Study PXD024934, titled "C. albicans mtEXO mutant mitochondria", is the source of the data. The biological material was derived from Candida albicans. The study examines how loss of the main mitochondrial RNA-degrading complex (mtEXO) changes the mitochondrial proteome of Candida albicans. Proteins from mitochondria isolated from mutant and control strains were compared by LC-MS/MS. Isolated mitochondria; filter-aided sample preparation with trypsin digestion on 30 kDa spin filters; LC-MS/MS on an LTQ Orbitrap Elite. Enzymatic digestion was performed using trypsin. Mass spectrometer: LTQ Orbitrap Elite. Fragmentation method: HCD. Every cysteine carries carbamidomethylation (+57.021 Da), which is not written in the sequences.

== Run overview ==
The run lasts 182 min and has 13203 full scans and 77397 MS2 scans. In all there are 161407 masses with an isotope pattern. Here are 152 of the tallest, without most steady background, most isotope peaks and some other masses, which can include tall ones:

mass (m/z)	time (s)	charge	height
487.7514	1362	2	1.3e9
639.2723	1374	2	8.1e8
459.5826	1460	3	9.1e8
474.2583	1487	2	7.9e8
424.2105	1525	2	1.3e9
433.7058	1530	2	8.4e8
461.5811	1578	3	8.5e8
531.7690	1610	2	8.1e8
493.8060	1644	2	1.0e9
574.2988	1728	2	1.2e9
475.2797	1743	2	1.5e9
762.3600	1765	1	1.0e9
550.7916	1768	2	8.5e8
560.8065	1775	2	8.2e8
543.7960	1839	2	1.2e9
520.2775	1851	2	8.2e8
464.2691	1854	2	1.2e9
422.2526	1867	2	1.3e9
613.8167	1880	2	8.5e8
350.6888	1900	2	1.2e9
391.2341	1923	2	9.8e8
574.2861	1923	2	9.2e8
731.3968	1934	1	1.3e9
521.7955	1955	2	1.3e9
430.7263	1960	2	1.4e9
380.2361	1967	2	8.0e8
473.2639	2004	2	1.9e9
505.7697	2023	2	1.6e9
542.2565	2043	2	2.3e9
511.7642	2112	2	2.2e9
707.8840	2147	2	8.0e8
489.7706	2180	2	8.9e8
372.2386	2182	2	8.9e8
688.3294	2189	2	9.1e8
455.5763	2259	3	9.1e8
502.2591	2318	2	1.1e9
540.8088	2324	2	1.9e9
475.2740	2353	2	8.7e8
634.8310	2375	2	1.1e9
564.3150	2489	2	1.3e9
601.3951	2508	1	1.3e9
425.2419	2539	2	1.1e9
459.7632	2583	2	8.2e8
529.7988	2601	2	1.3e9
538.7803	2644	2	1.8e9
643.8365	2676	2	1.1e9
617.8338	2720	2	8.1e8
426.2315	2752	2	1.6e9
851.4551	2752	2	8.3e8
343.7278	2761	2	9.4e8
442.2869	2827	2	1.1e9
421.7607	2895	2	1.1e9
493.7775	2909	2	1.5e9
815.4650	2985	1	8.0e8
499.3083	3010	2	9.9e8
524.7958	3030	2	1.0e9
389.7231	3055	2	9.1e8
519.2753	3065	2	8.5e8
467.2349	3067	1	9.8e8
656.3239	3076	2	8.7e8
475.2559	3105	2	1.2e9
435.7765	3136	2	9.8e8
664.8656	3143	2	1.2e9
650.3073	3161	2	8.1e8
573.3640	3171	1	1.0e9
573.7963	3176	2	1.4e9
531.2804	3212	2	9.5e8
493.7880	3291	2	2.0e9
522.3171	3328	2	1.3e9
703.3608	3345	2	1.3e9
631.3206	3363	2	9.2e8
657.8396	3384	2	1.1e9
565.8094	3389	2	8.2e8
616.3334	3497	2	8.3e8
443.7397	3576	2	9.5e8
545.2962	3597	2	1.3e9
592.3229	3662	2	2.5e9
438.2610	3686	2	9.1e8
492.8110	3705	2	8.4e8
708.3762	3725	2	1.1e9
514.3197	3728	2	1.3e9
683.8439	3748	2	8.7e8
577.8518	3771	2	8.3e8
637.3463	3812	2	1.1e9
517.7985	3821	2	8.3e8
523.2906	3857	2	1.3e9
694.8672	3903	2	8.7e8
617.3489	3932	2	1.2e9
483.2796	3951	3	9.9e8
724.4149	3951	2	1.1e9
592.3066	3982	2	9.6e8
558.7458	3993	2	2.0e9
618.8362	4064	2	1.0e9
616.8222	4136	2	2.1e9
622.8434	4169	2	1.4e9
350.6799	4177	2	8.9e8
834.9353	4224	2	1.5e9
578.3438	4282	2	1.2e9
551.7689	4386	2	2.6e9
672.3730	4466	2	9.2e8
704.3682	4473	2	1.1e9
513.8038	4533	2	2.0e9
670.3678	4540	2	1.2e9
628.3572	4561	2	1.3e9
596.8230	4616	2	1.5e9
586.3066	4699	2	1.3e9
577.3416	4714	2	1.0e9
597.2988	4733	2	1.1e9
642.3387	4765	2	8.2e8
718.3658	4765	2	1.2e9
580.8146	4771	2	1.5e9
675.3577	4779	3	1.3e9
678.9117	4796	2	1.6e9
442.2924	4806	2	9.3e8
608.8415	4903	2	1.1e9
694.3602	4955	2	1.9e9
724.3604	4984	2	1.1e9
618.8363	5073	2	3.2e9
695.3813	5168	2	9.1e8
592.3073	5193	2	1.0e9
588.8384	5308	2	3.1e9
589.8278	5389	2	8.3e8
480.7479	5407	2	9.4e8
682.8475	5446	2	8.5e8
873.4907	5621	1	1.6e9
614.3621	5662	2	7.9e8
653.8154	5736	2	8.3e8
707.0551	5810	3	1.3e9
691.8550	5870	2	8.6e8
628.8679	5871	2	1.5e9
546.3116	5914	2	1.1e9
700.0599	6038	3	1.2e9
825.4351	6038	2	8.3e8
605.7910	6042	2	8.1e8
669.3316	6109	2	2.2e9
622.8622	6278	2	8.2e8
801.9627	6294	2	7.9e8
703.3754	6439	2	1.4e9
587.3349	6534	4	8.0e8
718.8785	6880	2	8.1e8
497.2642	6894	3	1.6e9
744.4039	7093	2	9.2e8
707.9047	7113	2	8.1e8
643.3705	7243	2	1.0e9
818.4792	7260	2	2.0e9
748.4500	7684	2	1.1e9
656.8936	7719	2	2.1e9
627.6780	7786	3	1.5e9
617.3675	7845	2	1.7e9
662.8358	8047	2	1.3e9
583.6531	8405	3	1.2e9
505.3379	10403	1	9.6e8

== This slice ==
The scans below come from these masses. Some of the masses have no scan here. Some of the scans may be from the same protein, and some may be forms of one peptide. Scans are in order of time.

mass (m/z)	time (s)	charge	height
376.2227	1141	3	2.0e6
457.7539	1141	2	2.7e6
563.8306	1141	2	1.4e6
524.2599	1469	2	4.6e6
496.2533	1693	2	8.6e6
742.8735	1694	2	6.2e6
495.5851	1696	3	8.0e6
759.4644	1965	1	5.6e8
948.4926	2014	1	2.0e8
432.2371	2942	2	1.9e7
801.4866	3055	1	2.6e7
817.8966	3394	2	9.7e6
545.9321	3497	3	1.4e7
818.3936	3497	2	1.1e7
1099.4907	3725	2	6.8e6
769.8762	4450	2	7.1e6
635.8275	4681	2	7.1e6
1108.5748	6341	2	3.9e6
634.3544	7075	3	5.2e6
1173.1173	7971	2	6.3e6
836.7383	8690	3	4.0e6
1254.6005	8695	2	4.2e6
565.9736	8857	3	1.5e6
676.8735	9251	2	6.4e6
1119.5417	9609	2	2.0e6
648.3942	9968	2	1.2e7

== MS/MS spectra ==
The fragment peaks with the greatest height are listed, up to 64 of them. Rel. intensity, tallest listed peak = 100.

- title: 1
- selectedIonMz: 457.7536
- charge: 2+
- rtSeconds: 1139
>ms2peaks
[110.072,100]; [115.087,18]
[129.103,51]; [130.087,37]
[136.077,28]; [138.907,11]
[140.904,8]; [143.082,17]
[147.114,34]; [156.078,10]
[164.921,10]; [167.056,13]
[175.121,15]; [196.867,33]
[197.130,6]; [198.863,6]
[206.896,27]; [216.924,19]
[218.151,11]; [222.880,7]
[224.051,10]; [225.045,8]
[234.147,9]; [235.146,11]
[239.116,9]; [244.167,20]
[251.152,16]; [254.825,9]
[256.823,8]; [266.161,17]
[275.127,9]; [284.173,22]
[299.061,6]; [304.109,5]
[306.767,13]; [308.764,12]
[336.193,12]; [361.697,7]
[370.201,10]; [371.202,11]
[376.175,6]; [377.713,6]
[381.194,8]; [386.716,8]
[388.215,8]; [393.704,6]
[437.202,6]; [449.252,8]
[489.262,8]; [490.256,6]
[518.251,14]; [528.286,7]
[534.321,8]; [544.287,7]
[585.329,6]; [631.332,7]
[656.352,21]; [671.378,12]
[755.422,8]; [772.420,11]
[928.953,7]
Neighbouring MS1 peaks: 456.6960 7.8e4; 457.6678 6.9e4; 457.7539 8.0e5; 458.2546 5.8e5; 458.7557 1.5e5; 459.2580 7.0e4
What each peak is: 110.072 imm H; 115.087 a2; 129.103 y1-18; 130.087 y1-17; 143.082 b2; 147.114 y1; 266.161 y2-18; 284.173 y2; 336.193 y5^2+; 376.175 int(THH); 377.713 y6-18^2+; 381.194 b4; 386.716 y6^2+; 489.262 int(THHL); 490.256 a5; 518.251 b5; 534.321 y4; 631.332 b6; 671.378 y5; 772.420 y6
Leading candidate: AATHHLHK
Estimated confidence: almost certain, 99%
Protein: Uncharacterized protein (CAALFM_C501070CA, Q5A1N1)

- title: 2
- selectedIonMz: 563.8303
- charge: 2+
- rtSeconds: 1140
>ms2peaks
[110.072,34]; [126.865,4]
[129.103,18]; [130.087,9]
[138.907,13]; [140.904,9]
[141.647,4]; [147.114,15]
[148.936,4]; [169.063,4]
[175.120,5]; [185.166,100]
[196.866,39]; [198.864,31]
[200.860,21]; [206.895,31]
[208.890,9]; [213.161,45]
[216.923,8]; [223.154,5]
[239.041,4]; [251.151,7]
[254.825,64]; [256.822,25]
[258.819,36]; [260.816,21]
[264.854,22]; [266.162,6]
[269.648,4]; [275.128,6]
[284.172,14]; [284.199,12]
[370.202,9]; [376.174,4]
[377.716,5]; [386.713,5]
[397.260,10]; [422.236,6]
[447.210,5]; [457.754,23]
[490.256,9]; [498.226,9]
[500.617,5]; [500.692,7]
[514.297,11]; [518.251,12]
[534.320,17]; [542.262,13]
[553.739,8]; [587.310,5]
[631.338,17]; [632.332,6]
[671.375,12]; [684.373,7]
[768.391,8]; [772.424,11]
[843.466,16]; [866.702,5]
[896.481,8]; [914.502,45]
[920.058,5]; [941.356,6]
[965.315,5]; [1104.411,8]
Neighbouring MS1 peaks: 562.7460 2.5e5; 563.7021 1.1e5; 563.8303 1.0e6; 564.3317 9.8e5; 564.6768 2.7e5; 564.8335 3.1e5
Against scan 1, the neutral mass is about 212.15 Da heavier. The two peak together, so the shorter may have broken off the longer in the ion source. The peaks in common include scan 1's y1, y2, y4, y5, y6 and y6^2+.
What each peak is: 110.072 imm H; 129.103 y1-18; 130.087 y1-17; 147.114 y1; 185.166 a2; 213.161 b2; 251.151 int(HL); 266.162 y2-18; 275.128 int(HH); 284.172 y2; 284.199 b3; 376.174 int(THH); 377.716 y6-18^2+; 386.713 y6^2+; 397.260 y3; 422.236 y7^2+; 447.210 int(ATHH); 457.754 y8^2+; 514.297 y9^2+; 534.320 y4; 671.375 y5; 772.424 y6; 843.466 y7; 896.481 y8-18; 914.502 y8
Leading candidate: VIAATHHLHK
Estimated confidence: almost certain, 99%
Protein: Uncharacterized protein (CAALFM_C501070CA, Q5A1N1)

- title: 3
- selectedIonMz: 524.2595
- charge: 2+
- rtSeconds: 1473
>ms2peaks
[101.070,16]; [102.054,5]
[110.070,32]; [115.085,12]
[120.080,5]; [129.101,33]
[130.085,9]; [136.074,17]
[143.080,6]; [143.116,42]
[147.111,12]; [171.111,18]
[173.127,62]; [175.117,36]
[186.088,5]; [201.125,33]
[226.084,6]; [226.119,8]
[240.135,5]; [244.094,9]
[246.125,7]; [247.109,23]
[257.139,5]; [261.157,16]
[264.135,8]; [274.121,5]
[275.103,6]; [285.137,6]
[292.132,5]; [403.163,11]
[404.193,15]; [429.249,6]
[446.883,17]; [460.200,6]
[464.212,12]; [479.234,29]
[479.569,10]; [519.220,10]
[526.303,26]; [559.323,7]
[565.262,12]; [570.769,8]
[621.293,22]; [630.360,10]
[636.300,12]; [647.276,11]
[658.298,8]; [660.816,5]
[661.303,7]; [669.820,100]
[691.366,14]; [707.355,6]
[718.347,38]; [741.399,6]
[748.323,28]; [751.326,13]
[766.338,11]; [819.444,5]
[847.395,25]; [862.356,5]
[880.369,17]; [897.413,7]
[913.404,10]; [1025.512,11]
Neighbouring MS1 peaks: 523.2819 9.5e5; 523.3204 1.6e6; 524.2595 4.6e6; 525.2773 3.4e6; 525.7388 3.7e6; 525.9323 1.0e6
What each peak is: 101.070 imm Q; 173.127 a2; 175.117 y1; 201.125 b2; 404.193 y4; 519.220 y5; 647.276 y6; 748.323 y7; 847.395 y8
Leading candidate: SIVTQDGGDR
Estimated confidence: almost certain, 99%
Protein: DNA replication licensing factor MCM7 (CDC47, A0A1D8PIE7)

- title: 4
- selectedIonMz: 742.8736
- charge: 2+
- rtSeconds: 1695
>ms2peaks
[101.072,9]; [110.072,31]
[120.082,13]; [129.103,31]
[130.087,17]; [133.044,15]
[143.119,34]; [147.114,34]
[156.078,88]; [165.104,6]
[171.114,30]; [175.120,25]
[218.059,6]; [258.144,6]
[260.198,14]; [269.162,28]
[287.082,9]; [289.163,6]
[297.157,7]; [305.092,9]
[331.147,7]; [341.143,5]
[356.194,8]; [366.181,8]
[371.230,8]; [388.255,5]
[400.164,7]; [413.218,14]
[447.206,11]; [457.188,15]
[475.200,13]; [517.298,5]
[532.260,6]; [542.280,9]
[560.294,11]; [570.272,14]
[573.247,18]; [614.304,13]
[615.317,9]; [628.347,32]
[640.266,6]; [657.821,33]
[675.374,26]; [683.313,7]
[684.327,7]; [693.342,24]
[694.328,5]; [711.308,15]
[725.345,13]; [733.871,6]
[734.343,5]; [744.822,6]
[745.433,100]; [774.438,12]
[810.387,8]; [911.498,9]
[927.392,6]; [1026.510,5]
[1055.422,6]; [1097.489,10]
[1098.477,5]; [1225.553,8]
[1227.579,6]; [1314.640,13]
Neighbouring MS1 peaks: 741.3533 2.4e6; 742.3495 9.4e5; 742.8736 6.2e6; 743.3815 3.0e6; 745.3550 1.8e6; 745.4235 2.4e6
What each peak is: 101.072 imm Q; 110.072 imm H; 129.103 y1-18; 130.087 y1-17; 143.119 a2; 147.114 y1; 171.114 b2; 258.144 b3; 260.198 y2; 297.157 b4-18; 371.230 y3-17; 388.255 y3; 517.298 y4; 614.304 y12^2+; 657.821 y13^2+; 675.374 y6; 683.313 a8; 684.327 y14-18^2+; 693.342 y14^2+; 711.308 b8; 733.871 p-18^2+; 774.438 y7; 810.387 b9; 911.498 y8; 1026.510 y9; 1097.489 b12; 1225.553 b13; 1227.579 y12; 1314.640 y13
Leading candidate: VASGGSDHVSAEQLK
Estimated confidence: almost certain, 99%
Protein: Transcriptional regulator HMO1 (HMO1, Q59PR9)

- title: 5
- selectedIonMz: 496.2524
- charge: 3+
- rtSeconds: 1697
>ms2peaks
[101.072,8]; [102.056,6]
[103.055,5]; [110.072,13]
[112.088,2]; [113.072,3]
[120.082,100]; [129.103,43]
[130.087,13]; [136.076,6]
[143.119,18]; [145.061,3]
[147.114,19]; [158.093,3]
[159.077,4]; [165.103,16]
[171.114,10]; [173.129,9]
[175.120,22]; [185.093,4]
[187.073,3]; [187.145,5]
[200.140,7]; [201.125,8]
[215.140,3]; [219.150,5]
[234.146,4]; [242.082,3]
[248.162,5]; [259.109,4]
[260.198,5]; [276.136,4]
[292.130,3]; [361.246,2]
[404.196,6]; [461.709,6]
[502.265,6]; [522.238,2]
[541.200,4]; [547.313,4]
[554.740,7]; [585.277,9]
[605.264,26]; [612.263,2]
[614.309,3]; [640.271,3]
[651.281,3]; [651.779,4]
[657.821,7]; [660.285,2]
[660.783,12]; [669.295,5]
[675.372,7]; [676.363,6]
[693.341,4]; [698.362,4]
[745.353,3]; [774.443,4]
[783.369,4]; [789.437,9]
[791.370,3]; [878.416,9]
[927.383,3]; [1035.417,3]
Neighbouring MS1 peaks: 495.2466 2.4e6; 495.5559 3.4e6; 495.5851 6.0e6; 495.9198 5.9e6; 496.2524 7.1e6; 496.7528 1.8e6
What each peak is: 101.072 imm Q; 102.056 imm E; 110.072 imm H; 129.103 y1-18; 130.087 y1-17; 143.119 a2; 147.114 y1; 171.114 b2; 260.198 y2; 614.309 y12^2+; 657.821 y13^2+; 675.372 y6; 693.341 y14^2+; 774.443 y7
Leading candidate: VASGGSDHVSAEQLK picked at isotope +2
Estimated confidence: almost certain, 99%
Protein: Transcriptional regulator HMO1 (HMO1, Q59PR9)

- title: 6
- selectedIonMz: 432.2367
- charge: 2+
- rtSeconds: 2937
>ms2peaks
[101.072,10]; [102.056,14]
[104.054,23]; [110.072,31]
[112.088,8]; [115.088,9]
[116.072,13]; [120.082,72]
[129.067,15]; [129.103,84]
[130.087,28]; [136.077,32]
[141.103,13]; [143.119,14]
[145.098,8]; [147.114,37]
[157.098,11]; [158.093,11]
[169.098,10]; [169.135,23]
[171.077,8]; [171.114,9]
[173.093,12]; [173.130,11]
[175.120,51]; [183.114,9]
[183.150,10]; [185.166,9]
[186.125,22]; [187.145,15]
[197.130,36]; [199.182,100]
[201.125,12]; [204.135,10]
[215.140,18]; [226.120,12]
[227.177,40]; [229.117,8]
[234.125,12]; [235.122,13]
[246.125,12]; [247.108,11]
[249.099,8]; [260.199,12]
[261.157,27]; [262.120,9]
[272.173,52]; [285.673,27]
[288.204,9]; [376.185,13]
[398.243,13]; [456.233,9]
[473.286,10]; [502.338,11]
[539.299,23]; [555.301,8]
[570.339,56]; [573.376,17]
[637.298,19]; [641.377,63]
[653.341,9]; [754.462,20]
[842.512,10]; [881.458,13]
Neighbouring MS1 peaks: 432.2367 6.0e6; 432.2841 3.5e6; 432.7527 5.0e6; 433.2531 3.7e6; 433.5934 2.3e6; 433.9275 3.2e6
What each peak is: 120.082 imm F; 129.103 y1-18; 130.087 y1-17; 147.114 y1; 199.182 a2; 227.177 b2; 261.157 y2; 376.185 y3; 637.298 y5
Leading candidate: LINFDNK
Estimated confidence: about even, 45%
Protein: Hsp70 nucleotide exchange factor FES1 (FES1, Q59NN8), if the peptide is right

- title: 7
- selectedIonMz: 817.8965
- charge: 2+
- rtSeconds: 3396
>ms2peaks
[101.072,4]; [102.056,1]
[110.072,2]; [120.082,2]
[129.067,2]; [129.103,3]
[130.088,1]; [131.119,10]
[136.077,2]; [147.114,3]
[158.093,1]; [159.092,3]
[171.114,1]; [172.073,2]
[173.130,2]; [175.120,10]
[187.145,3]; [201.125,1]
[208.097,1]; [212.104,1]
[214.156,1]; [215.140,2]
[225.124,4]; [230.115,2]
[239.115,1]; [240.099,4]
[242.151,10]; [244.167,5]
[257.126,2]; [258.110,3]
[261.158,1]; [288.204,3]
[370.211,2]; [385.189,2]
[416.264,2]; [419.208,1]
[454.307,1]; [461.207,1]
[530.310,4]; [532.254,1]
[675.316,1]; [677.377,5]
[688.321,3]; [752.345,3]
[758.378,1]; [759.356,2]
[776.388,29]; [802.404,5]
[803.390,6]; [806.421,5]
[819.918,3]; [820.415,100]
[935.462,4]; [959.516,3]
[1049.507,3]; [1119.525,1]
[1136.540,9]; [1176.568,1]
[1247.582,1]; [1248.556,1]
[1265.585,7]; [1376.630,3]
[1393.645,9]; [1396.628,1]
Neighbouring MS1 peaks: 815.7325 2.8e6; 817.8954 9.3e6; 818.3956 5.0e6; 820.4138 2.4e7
What each peak is: 101.072 imm Q; 102.056 imm E; 120.082 imm F; 158.093 y1-17; 175.120 y1; 214.156 a2; 225.124 b2-17; 242.151 b2; 288.204 y2; 370.211 b3; 416.264 y3; 530.310 y4; 677.377 y5; 688.321 y11-18^2+; 752.345 y12-18^2+; 806.421 y6; 935.462 y7; 1049.507 y8; 1136.540 y9; 1247.582 y10-18; 1248.556 y10-17; 1265.585 y10; 1393.645 y11
Leading candidate: LQQESNEEFNQLR
Estimated confidence: almost certain, 99%
Protein: DNA replication licensing factor MCM7 (CDC47, A0A1D8PIE7)

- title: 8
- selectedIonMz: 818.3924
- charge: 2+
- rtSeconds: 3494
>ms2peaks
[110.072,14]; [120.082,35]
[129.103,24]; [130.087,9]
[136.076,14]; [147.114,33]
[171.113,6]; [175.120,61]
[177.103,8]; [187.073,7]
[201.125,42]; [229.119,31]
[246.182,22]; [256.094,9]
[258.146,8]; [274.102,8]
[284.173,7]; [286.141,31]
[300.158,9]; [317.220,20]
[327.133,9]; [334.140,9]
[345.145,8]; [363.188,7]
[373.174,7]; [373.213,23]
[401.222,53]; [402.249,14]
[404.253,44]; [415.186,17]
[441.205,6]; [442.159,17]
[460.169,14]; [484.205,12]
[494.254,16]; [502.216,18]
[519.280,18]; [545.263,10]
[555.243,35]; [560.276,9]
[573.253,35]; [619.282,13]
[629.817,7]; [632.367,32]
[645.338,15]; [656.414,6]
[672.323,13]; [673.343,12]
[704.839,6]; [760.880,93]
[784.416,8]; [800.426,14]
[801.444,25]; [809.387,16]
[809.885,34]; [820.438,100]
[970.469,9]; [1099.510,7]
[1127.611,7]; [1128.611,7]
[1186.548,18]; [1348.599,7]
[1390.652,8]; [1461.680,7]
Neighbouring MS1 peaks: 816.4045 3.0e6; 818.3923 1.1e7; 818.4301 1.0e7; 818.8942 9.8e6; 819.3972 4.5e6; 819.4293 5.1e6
What each peak is: 120.082 imm F; 175.120 y1; 201.125 a2; 229.119 b2; 258.146 a3; 286.141 b3; 402.249 y3; 494.254 y8^2+; 645.338 y5; 760.880 y13^2+; 784.416 y6-17; 801.444 y6; 809.387 p-18^2+; 809.885 p-17^2+; 970.469 y8-17; 1099.510 y9-17; 1186.548 y10-17; 1348.599 b12; 1390.652 y12-17; 1461.680 b13
Leading candidate: DLGFSEADRNENIR
Estimated confidence: almost certain, 99%
Protein: Adenylyl-sulfate kinase (MET14, Q5A500)

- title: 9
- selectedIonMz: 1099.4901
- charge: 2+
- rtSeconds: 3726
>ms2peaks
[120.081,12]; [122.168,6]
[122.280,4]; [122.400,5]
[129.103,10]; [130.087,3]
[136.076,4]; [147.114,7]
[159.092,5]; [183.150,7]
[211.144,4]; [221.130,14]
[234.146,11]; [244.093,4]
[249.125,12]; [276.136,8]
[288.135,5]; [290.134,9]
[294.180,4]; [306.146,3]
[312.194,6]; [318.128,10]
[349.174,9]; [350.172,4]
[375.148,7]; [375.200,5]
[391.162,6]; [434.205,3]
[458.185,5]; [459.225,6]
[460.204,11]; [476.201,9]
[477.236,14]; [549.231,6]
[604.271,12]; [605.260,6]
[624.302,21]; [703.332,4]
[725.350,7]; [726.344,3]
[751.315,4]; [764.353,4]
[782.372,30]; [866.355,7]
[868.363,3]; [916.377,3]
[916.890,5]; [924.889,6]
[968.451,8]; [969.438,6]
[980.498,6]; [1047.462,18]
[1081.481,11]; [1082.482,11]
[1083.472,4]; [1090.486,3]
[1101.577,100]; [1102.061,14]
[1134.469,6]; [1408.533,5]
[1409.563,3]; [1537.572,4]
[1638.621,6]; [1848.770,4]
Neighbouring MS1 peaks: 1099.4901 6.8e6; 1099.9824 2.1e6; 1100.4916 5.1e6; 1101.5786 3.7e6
What each peak is: 120.081 imm F; 130.087 y1-17; 147.114 y1; 221.130 a2; 249.125 b2; 350.172 b3; 375.200 y3; 604.271 y5; 703.332 y6; 916.377 y16-17^2+; 924.889 y16^2+; 1047.462 y9; 1090.486 p-18^2+; 1134.469 y10; 1408.533 y12; 1537.572 y13; 1638.621 y14; 1848.770 y16
Leading candidate: TFTPLTECNSPSCVNDNNK
Estimated confidence: highly likely, 90%
Protein: DNA replication licensing factor MCM7 (CDC47, A0A1D8PIE7)

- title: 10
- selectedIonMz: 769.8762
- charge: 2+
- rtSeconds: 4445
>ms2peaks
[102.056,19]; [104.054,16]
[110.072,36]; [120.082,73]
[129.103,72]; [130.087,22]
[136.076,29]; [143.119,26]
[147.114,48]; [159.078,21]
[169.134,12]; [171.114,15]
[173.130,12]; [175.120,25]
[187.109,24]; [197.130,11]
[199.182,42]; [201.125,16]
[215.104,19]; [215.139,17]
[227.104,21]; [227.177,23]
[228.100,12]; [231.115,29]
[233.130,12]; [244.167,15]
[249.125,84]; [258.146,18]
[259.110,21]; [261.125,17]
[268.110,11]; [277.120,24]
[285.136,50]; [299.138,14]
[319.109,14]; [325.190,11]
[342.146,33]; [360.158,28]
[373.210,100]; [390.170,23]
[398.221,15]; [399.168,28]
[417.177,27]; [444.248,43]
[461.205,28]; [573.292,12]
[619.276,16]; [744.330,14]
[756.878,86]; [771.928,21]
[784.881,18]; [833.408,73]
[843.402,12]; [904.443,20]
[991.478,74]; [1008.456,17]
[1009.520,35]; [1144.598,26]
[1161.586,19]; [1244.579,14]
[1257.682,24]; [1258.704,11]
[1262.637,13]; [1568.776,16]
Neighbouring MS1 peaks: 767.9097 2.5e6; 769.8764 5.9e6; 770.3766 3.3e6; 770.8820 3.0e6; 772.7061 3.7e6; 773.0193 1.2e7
What each peak is: 102.056 a1; 120.082 imm F; 129.103 y1-18; 130.087 y1-17; 136.076 imm Y; 143.119 int(GI-28); 147.114 y1; 159.078 int(TG); 171.114 int(GI); 173.130 int(IS-28); 201.125 int(IS); 227.104 int(PE); 233.130 int(PY-28); 249.125 a2; 258.146 y2-18; 259.110 b2-18; 261.125 int(PY); 277.120 b2; 360.158 b3-18; 373.210 y3; 390.170 int(PYE); 417.177 b4-18; 444.248 y4; 461.205 int(APYE); 573.292 y5; 833.408 y7; 904.443 y8; 991.478 y9; 1161.586 y11; 1262.637 y12
Leading candidate: EFTGISAPYEAPEK
Estimated confidence: almost certain, 99%
Protein: Adenylyl-sulfate kinase (MET14, Q5A500)

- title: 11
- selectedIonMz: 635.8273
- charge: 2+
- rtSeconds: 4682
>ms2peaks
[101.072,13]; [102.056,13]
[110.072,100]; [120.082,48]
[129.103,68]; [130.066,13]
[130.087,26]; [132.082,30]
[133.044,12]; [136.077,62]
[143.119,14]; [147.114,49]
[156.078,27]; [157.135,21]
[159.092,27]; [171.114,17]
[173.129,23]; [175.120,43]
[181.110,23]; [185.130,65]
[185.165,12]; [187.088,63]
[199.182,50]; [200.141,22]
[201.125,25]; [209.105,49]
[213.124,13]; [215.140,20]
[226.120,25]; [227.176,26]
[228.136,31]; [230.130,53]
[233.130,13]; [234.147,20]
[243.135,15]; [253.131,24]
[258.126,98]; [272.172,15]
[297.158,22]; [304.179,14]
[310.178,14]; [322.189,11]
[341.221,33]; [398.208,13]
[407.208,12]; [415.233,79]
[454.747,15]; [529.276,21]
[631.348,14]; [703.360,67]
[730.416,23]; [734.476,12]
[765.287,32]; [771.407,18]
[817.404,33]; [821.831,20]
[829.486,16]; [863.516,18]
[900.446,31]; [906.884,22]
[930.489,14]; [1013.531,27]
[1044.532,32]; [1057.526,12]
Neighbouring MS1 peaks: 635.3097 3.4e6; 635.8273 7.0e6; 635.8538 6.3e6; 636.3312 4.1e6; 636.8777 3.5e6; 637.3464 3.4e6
What each peak is: 102.056 imm E; 129.103 y1-18; 130.087 y1-17; 147.114 y1; 159.092 imm W; 230.130 a2; 258.126 b2; 398.208 y4-17; 415.233 y4; 529.276 y5; 771.407 y7; 900.446 y8; 1013.531 y9
Leading candidate: AWIEEINPGNK
Estimated confidence: almost certain, 99%
Protein: AB hydrolase-1 domain-containing protein (CAALFM_C307760CA, Q5ADY2)

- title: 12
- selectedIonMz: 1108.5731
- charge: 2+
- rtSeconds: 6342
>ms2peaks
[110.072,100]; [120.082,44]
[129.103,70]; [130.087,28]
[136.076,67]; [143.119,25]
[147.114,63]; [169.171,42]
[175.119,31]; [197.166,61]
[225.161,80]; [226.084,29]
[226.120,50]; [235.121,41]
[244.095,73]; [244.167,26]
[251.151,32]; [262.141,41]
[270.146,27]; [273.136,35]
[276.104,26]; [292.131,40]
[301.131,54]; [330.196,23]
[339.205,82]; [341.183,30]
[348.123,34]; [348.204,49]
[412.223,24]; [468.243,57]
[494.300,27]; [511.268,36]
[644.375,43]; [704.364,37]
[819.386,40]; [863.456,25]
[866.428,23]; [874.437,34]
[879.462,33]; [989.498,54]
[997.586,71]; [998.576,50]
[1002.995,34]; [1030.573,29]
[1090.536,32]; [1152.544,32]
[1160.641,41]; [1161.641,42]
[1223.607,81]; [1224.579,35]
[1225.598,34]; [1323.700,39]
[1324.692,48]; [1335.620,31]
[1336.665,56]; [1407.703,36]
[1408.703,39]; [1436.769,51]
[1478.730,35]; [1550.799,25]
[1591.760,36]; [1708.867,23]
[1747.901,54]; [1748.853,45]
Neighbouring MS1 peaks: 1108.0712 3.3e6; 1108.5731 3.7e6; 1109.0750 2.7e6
What each peak is: 110.072 imm H; 129.103 y1-18; 130.087 y1-17; 136.076 imm Y; 147.114 y1; 262.141 y2; 330.196 b3-18; 348.204 b3; 511.268 b4; 819.386 b15-17^2+; 863.456 y8; 1002.995 y18^2+
Leading candidate: LPHYLASVLNEDSNTSLVDK picked at isotope +1
Estimated confidence: highly likely, 85%
Protein: Hsp70 nucleotide exchange factor FES1 (FES1, Q59NN8)

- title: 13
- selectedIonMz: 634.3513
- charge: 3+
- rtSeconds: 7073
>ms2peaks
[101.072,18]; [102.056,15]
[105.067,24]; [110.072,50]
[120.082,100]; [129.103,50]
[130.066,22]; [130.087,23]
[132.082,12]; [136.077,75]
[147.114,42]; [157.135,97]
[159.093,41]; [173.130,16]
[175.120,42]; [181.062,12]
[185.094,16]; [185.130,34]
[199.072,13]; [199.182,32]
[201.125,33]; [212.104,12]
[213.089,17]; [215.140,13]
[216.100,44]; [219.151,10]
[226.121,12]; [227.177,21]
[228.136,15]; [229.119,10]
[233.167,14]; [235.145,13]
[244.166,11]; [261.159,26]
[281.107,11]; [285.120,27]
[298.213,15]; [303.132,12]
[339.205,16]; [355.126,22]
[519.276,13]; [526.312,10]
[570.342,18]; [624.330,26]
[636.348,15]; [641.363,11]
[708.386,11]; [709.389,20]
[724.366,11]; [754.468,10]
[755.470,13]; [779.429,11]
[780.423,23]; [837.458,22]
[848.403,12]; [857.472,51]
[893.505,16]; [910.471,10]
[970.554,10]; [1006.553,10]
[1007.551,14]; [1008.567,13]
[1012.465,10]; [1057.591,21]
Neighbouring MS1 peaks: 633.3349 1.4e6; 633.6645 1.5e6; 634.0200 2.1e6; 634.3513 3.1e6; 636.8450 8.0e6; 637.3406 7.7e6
What each peak is: 110.072 imm H; 120.082 imm F; 129.103 y1-18; 130.087 y1-17; 147.114 y1; 157.135 a2; 185.130 b2; 261.159 y2; 298.213 b3; 724.366 y6
Leading candidate: AIILIHGFPDVNTTFNK picked at isotope +1
Estimated confidence: about even, 45%
Protein: AB hydrolase-1 domain-containing protein (CAALFM_C307760CA, Q5ADY2), if the peptide is right

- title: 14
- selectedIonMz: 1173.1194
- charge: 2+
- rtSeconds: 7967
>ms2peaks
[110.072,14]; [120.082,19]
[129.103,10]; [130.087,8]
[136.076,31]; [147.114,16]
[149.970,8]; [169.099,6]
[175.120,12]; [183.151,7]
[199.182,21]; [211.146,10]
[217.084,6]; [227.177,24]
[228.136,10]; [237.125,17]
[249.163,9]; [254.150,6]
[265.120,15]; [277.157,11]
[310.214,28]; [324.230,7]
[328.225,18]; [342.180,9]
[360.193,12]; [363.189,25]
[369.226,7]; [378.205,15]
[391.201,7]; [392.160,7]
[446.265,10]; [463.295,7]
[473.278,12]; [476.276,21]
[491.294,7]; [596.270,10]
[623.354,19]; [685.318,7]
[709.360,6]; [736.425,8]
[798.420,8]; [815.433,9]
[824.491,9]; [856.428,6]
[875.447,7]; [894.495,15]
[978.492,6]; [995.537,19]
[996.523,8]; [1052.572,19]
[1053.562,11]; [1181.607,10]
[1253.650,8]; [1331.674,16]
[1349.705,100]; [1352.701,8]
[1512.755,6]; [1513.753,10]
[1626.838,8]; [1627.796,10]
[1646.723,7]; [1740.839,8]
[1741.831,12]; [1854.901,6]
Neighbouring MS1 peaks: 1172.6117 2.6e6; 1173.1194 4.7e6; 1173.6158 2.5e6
What each peak is: 120.082 imm F; 129.103 y1-18; 130.087 y1-17; 136.076 imm Y; 147.114 y1; 169.099 int(PA); 199.182 a2; 217.084 int(SE); 227.177 b2; 228.136 int(LN); 237.125 int(TY-28); 249.163 int(YL-28); 265.120 int(TY); 277.157 int(YL); 310.214 b3-18; 328.225 b3; 342.180 int(LNN); 360.193 int(LTY-18); 363.189 y3; 378.205 int(LTY); 391.201 int(YLN); 392.160 int(NNY); 463.295 a4; 473.278 b4-18; 476.276 y4; 491.294 b4; 623.354 y5; 736.425 y6; 815.433 b7-17; 894.495 y8; 978.492 b8-17; 995.537 b8; 1052.572 y10; 1181.607 y11; 1331.674 b12-18; 1349.705 y13; 1512.755 y14; 1513.753 y14 isotope; 1626.838 y15; 1740.839 y16; 1741.831 y16 isotope
Leading candidate: LLTYLNNYPAEGTGTLFLSEK picked at isotope +1
Estimated confidence: more likely than not, 80%
Other possibilities: LLTYLNN(deam)YPAEGTGTLFLSEK (less likely, 15%)
Deamidation and a 13C precursor both add about 1 Da.
Protein: Uncharacterized protein (CAALFM_C501070CA, Q5A1N1)

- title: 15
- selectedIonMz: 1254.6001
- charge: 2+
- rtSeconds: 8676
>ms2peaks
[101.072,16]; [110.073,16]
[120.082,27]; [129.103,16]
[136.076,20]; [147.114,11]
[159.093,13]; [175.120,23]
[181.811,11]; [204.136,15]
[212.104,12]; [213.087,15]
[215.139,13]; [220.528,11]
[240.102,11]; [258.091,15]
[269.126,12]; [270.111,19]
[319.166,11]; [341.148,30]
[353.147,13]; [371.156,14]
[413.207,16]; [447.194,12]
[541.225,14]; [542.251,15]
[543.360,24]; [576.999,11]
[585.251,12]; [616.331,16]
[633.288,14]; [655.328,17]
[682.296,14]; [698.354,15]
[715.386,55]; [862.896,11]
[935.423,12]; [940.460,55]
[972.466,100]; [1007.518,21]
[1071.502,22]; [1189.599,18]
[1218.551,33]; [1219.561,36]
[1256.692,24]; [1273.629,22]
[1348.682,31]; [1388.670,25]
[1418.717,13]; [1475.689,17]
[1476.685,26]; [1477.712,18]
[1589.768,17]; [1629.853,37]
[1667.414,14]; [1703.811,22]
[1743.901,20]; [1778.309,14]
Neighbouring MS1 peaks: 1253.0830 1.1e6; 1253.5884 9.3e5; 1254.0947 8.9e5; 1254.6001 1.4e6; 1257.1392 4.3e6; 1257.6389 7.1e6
What each peak is: 120.082 imm F; 136.076 imm Y; 175.120 y1; 269.126 int(NPG); 270.111 int(PGD); 371.156 int(PGDT); 585.251 int(PGDTVD); 940.460 y8; 1071.502 y9; 1218.551 y10; 1219.561 y10 isotope; 1388.670 y12; 1475.689 y13; 1476.685 y13 isotope; 1703.811 y15
Leading candidate: SMNPGDTVDLSGIFMPSPYTGYR picked at isotope +3
Estimated confidence: highly likely, 85%
Protein: DNA replication licensing factor MCM7 (CDC47, A0A1D8PIE7)

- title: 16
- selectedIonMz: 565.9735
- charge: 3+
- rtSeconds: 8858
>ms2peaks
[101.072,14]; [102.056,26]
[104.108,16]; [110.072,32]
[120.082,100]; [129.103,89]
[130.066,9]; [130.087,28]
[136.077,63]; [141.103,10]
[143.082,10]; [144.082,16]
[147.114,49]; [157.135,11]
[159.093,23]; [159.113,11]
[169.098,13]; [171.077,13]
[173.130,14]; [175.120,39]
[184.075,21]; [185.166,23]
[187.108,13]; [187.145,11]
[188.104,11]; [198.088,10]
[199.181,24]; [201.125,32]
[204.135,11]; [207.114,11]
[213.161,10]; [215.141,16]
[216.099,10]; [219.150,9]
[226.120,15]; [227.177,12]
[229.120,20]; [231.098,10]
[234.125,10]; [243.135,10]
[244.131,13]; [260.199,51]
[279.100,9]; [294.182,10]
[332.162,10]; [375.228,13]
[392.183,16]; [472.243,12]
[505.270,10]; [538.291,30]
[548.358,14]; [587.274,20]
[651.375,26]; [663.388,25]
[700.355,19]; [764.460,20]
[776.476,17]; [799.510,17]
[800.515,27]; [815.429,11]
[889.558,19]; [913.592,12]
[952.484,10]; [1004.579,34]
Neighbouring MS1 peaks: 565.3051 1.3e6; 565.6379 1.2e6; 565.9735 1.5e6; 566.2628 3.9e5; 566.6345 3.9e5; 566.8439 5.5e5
What each peak is: 102.056 imm E; 129.103 y1-18; 130.087 y1-17; 136.077 imm Y; 147.114 y1; 171.077 b3-18^2+; 226.120 b2-18; 244.131 b2; 260.199 y2; 375.228 y3; 392.183 int(IYD); 472.243 b4; 505.270 int(LIYD); 538.291 y4; 587.274 b5; 651.375 y5; 700.355 b6; 764.460 y6
Leading candidate: DKDLDLTELIYDLK picked at isotope +2
Estimated confidence: almost certain, 99%
Protein: Fungal Zn(2)-Cys(6) binuclear cluster domain family protein (FOB64_000628, A0A8H6C4I8)

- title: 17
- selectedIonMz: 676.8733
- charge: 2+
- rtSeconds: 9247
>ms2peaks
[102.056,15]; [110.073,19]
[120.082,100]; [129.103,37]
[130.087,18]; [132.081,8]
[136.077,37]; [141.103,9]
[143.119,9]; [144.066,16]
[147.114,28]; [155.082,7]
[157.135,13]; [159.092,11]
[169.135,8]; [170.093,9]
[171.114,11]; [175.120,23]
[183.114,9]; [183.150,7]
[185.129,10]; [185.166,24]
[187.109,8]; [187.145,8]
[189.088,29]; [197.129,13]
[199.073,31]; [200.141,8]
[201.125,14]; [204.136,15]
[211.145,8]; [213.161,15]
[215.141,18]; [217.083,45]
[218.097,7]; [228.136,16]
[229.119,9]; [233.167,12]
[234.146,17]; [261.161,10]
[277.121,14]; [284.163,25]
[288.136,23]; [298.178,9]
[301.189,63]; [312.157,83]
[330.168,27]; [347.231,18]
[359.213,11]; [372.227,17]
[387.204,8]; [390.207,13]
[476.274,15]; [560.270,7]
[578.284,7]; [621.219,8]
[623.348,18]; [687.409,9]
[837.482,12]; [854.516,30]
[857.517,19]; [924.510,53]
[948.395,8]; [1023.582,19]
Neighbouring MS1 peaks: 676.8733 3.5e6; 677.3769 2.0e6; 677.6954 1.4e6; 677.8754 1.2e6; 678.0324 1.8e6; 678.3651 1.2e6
What each peak is: 102.056 imm E; 120.082 imm F; 129.103 y1-18; 130.087 y1-17; 147.114 y1; 183.114 int(LS-18); 185.166 int(LV-28); 187.109 int(VS); 187.145 int(TL-28); 189.088 a2; 197.129 int(TL-18); 199.073 b2-18; 201.125 int(LS); 213.161 int(LV); 215.141 int(TL); 217.083 b2; 233.167 int(LF-28); 234.146 y2; 261.161 int(LF); 277.121 int(FE); 312.157 b3-18; 330.168 b3; 347.231 y3; 390.207 int(LFE); 476.274 y4; 623.348 y5; 837.482 y7; 924.510 y8; 1023.582 y9
Leading candidate: DTLVSTLFELSK
Estimated confidence: almost certain, 99%
Protein: Transcriptional regulator HMO1 (HMO1, Q59PR9)

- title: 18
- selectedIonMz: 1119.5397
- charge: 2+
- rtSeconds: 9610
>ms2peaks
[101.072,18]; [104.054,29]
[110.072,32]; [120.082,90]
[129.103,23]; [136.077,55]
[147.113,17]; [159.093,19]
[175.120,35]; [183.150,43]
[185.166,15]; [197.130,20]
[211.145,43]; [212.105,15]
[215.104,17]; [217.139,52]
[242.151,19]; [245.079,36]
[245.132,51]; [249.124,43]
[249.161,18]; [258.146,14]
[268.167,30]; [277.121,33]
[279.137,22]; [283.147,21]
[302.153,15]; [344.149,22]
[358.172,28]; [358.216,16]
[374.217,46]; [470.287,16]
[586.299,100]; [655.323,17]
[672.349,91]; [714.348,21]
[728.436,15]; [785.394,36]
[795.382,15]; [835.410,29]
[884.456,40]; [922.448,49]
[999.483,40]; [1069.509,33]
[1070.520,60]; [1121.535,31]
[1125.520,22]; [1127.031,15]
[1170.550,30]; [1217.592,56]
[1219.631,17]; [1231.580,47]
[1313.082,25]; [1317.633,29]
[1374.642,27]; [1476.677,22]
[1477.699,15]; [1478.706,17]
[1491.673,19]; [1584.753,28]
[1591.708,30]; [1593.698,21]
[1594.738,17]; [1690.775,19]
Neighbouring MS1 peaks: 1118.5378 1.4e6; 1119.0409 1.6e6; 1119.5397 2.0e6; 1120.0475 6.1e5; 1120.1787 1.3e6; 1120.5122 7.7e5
What each peak is: no ion series assigned
Leading candidate: no reliable match

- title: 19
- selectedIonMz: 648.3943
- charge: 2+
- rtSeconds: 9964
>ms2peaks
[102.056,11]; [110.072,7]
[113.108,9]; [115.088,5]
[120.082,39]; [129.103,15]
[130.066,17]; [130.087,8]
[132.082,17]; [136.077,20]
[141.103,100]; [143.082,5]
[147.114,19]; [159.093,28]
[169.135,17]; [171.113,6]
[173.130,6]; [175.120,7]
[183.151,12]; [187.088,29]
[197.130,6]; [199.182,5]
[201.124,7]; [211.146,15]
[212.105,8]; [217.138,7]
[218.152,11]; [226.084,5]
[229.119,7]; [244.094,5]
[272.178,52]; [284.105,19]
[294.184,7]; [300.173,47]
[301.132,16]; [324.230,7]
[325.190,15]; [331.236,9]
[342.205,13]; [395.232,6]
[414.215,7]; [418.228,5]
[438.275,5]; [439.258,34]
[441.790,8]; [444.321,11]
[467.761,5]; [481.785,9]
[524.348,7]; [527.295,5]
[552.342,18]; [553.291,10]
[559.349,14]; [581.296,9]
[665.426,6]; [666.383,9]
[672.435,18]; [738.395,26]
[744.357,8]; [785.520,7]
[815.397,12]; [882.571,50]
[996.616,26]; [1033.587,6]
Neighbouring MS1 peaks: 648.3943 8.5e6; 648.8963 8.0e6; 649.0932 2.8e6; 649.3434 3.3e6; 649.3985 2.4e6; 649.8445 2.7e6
What each peak is: 129.103 y1-18; 130.087 y1-17; 147.114 y1; 159.093 imm W; 201.124 y2-17; 218.152 y2; 272.178 a2; 300.173 b2; 324.230 int(PLI); 325.190 int(NPL); 331.236 y3; 342.205 int(LID); 414.215 b3; 438.275 int(NPLI); 439.258 int(PLID); 441.790 y8^2+; 444.321 y4; 552.342 int(PLIDI); 559.349 y5; 665.426 int(PLIDIL); 672.435 y6; 785.520 y7; 882.571 y8; 996.616 y9
Leading candidate: LWNPLIDILAK
Estimated confidence: almost certain, 99%
Protein: Hsp70 nucleotide exchange factor FES1 (FES1, Q59NN8)

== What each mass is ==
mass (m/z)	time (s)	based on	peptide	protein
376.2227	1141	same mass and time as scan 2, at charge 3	VIAATHHLHK	Uncharacterized protein (Q5A1N1)
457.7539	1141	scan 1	AATHHLHK	Uncharacterized protein (Q5A1N1)
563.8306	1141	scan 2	VIAATHHLHK	Uncharacterized protein (Q5A1N1)
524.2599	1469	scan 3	SIVTQDGGDR	CDC47
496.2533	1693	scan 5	VASGGSDHVSAEQLK picked at isotope +2	HMO1
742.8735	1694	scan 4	VASGGSDHVSAEQLK	HMO1
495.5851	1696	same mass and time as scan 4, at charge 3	VASGGSDHVSAEQLK	HMO1
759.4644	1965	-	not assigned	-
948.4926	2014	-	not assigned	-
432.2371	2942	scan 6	LINFDNK (only a guess)	FES1, if the peptide is right
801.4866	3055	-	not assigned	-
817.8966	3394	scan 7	LQQESNEEFNQLR	CDC47
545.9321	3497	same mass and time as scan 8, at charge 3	DLGFSEADRNENIR	MET14
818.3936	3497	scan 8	DLGFSEADRNENIR	MET14
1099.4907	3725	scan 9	TFTPLTECNSPSCVNDNNK	CDC47
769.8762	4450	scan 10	EFTGISAPYEAPEK	MET14
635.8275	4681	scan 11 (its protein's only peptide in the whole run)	AWIEEINPGNK	AB hydrolase-1 domain-containing protein (Q5ADY2) (rests on one peptide)
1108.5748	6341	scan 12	LPHYLASVLNEDSNTSLVDK picked at isotope +1	FES1
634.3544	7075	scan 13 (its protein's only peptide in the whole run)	AIILIHGFPDVNTTFNK picked at isotope +1 (only a guess)	AB hydrolase-1 domain-containing protein (Q5ADY2), if the peptide is right (rests on one peptide)
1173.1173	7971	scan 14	LLTYLNNYPAEGTGTLFLSEK picked at isotope +1 (uncertain)	Uncharacterized protein (Q5A1N1)
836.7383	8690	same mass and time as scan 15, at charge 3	SMNPGDTVDLSGIFMPSPYTGYR picked at isotope +3	CDC47
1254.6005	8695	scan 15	SMNPGDTVDLSGIFMPSPYTGYR picked at isotope +3	CDC47
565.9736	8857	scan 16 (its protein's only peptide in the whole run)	DKDLDLTELIYDLK picked at isotope +2	Fungal Zn(2)-Cys(6) binuclear cluster domain family protein (A0A8H6C4I8) (rests on one peptide)
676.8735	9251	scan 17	DTLVSTLFELSK	HMO1
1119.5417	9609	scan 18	not assigned	-
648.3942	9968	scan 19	LWNPLIDILAK	FES1

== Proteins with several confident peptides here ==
- Scans 1, 2 and 14: 3 peptides of Uncharacterized protein (CAALFM_C501070CA, Q5A1N1). These scans cover residues 18-38 and 292-301 of its 500 residues.
- Scans 3, 7, 9 and 15: 4 peptides of DNA replication licensing factor MCM7 (CDC47, A0A1D8PIE7). These scans cover residues 145-157, 259-277, 324-346 and 729-738 of its 781 residues.
- Scans 4, 5 and 17: 2 peptides of Transcriptional regulator HMO1 (HMO1, Q59PR9). These scans cover residues 9-20 and 35-49 of its 223 residues.
- Scans 8 and 10: 2 peptides of Adenylyl-sulfate kinase (MET14, Q5A500). These scans cover residues 70-83 and 156-169 of its 200 residues.
- Scans 12 and 19: 2 peptides of Hsp70 nucleotide exchange factor FES1 (FES1, Q59NN8). These scans cover residues 85-95 and 214-233 of its 284 residues. Scan 6 may belong here too.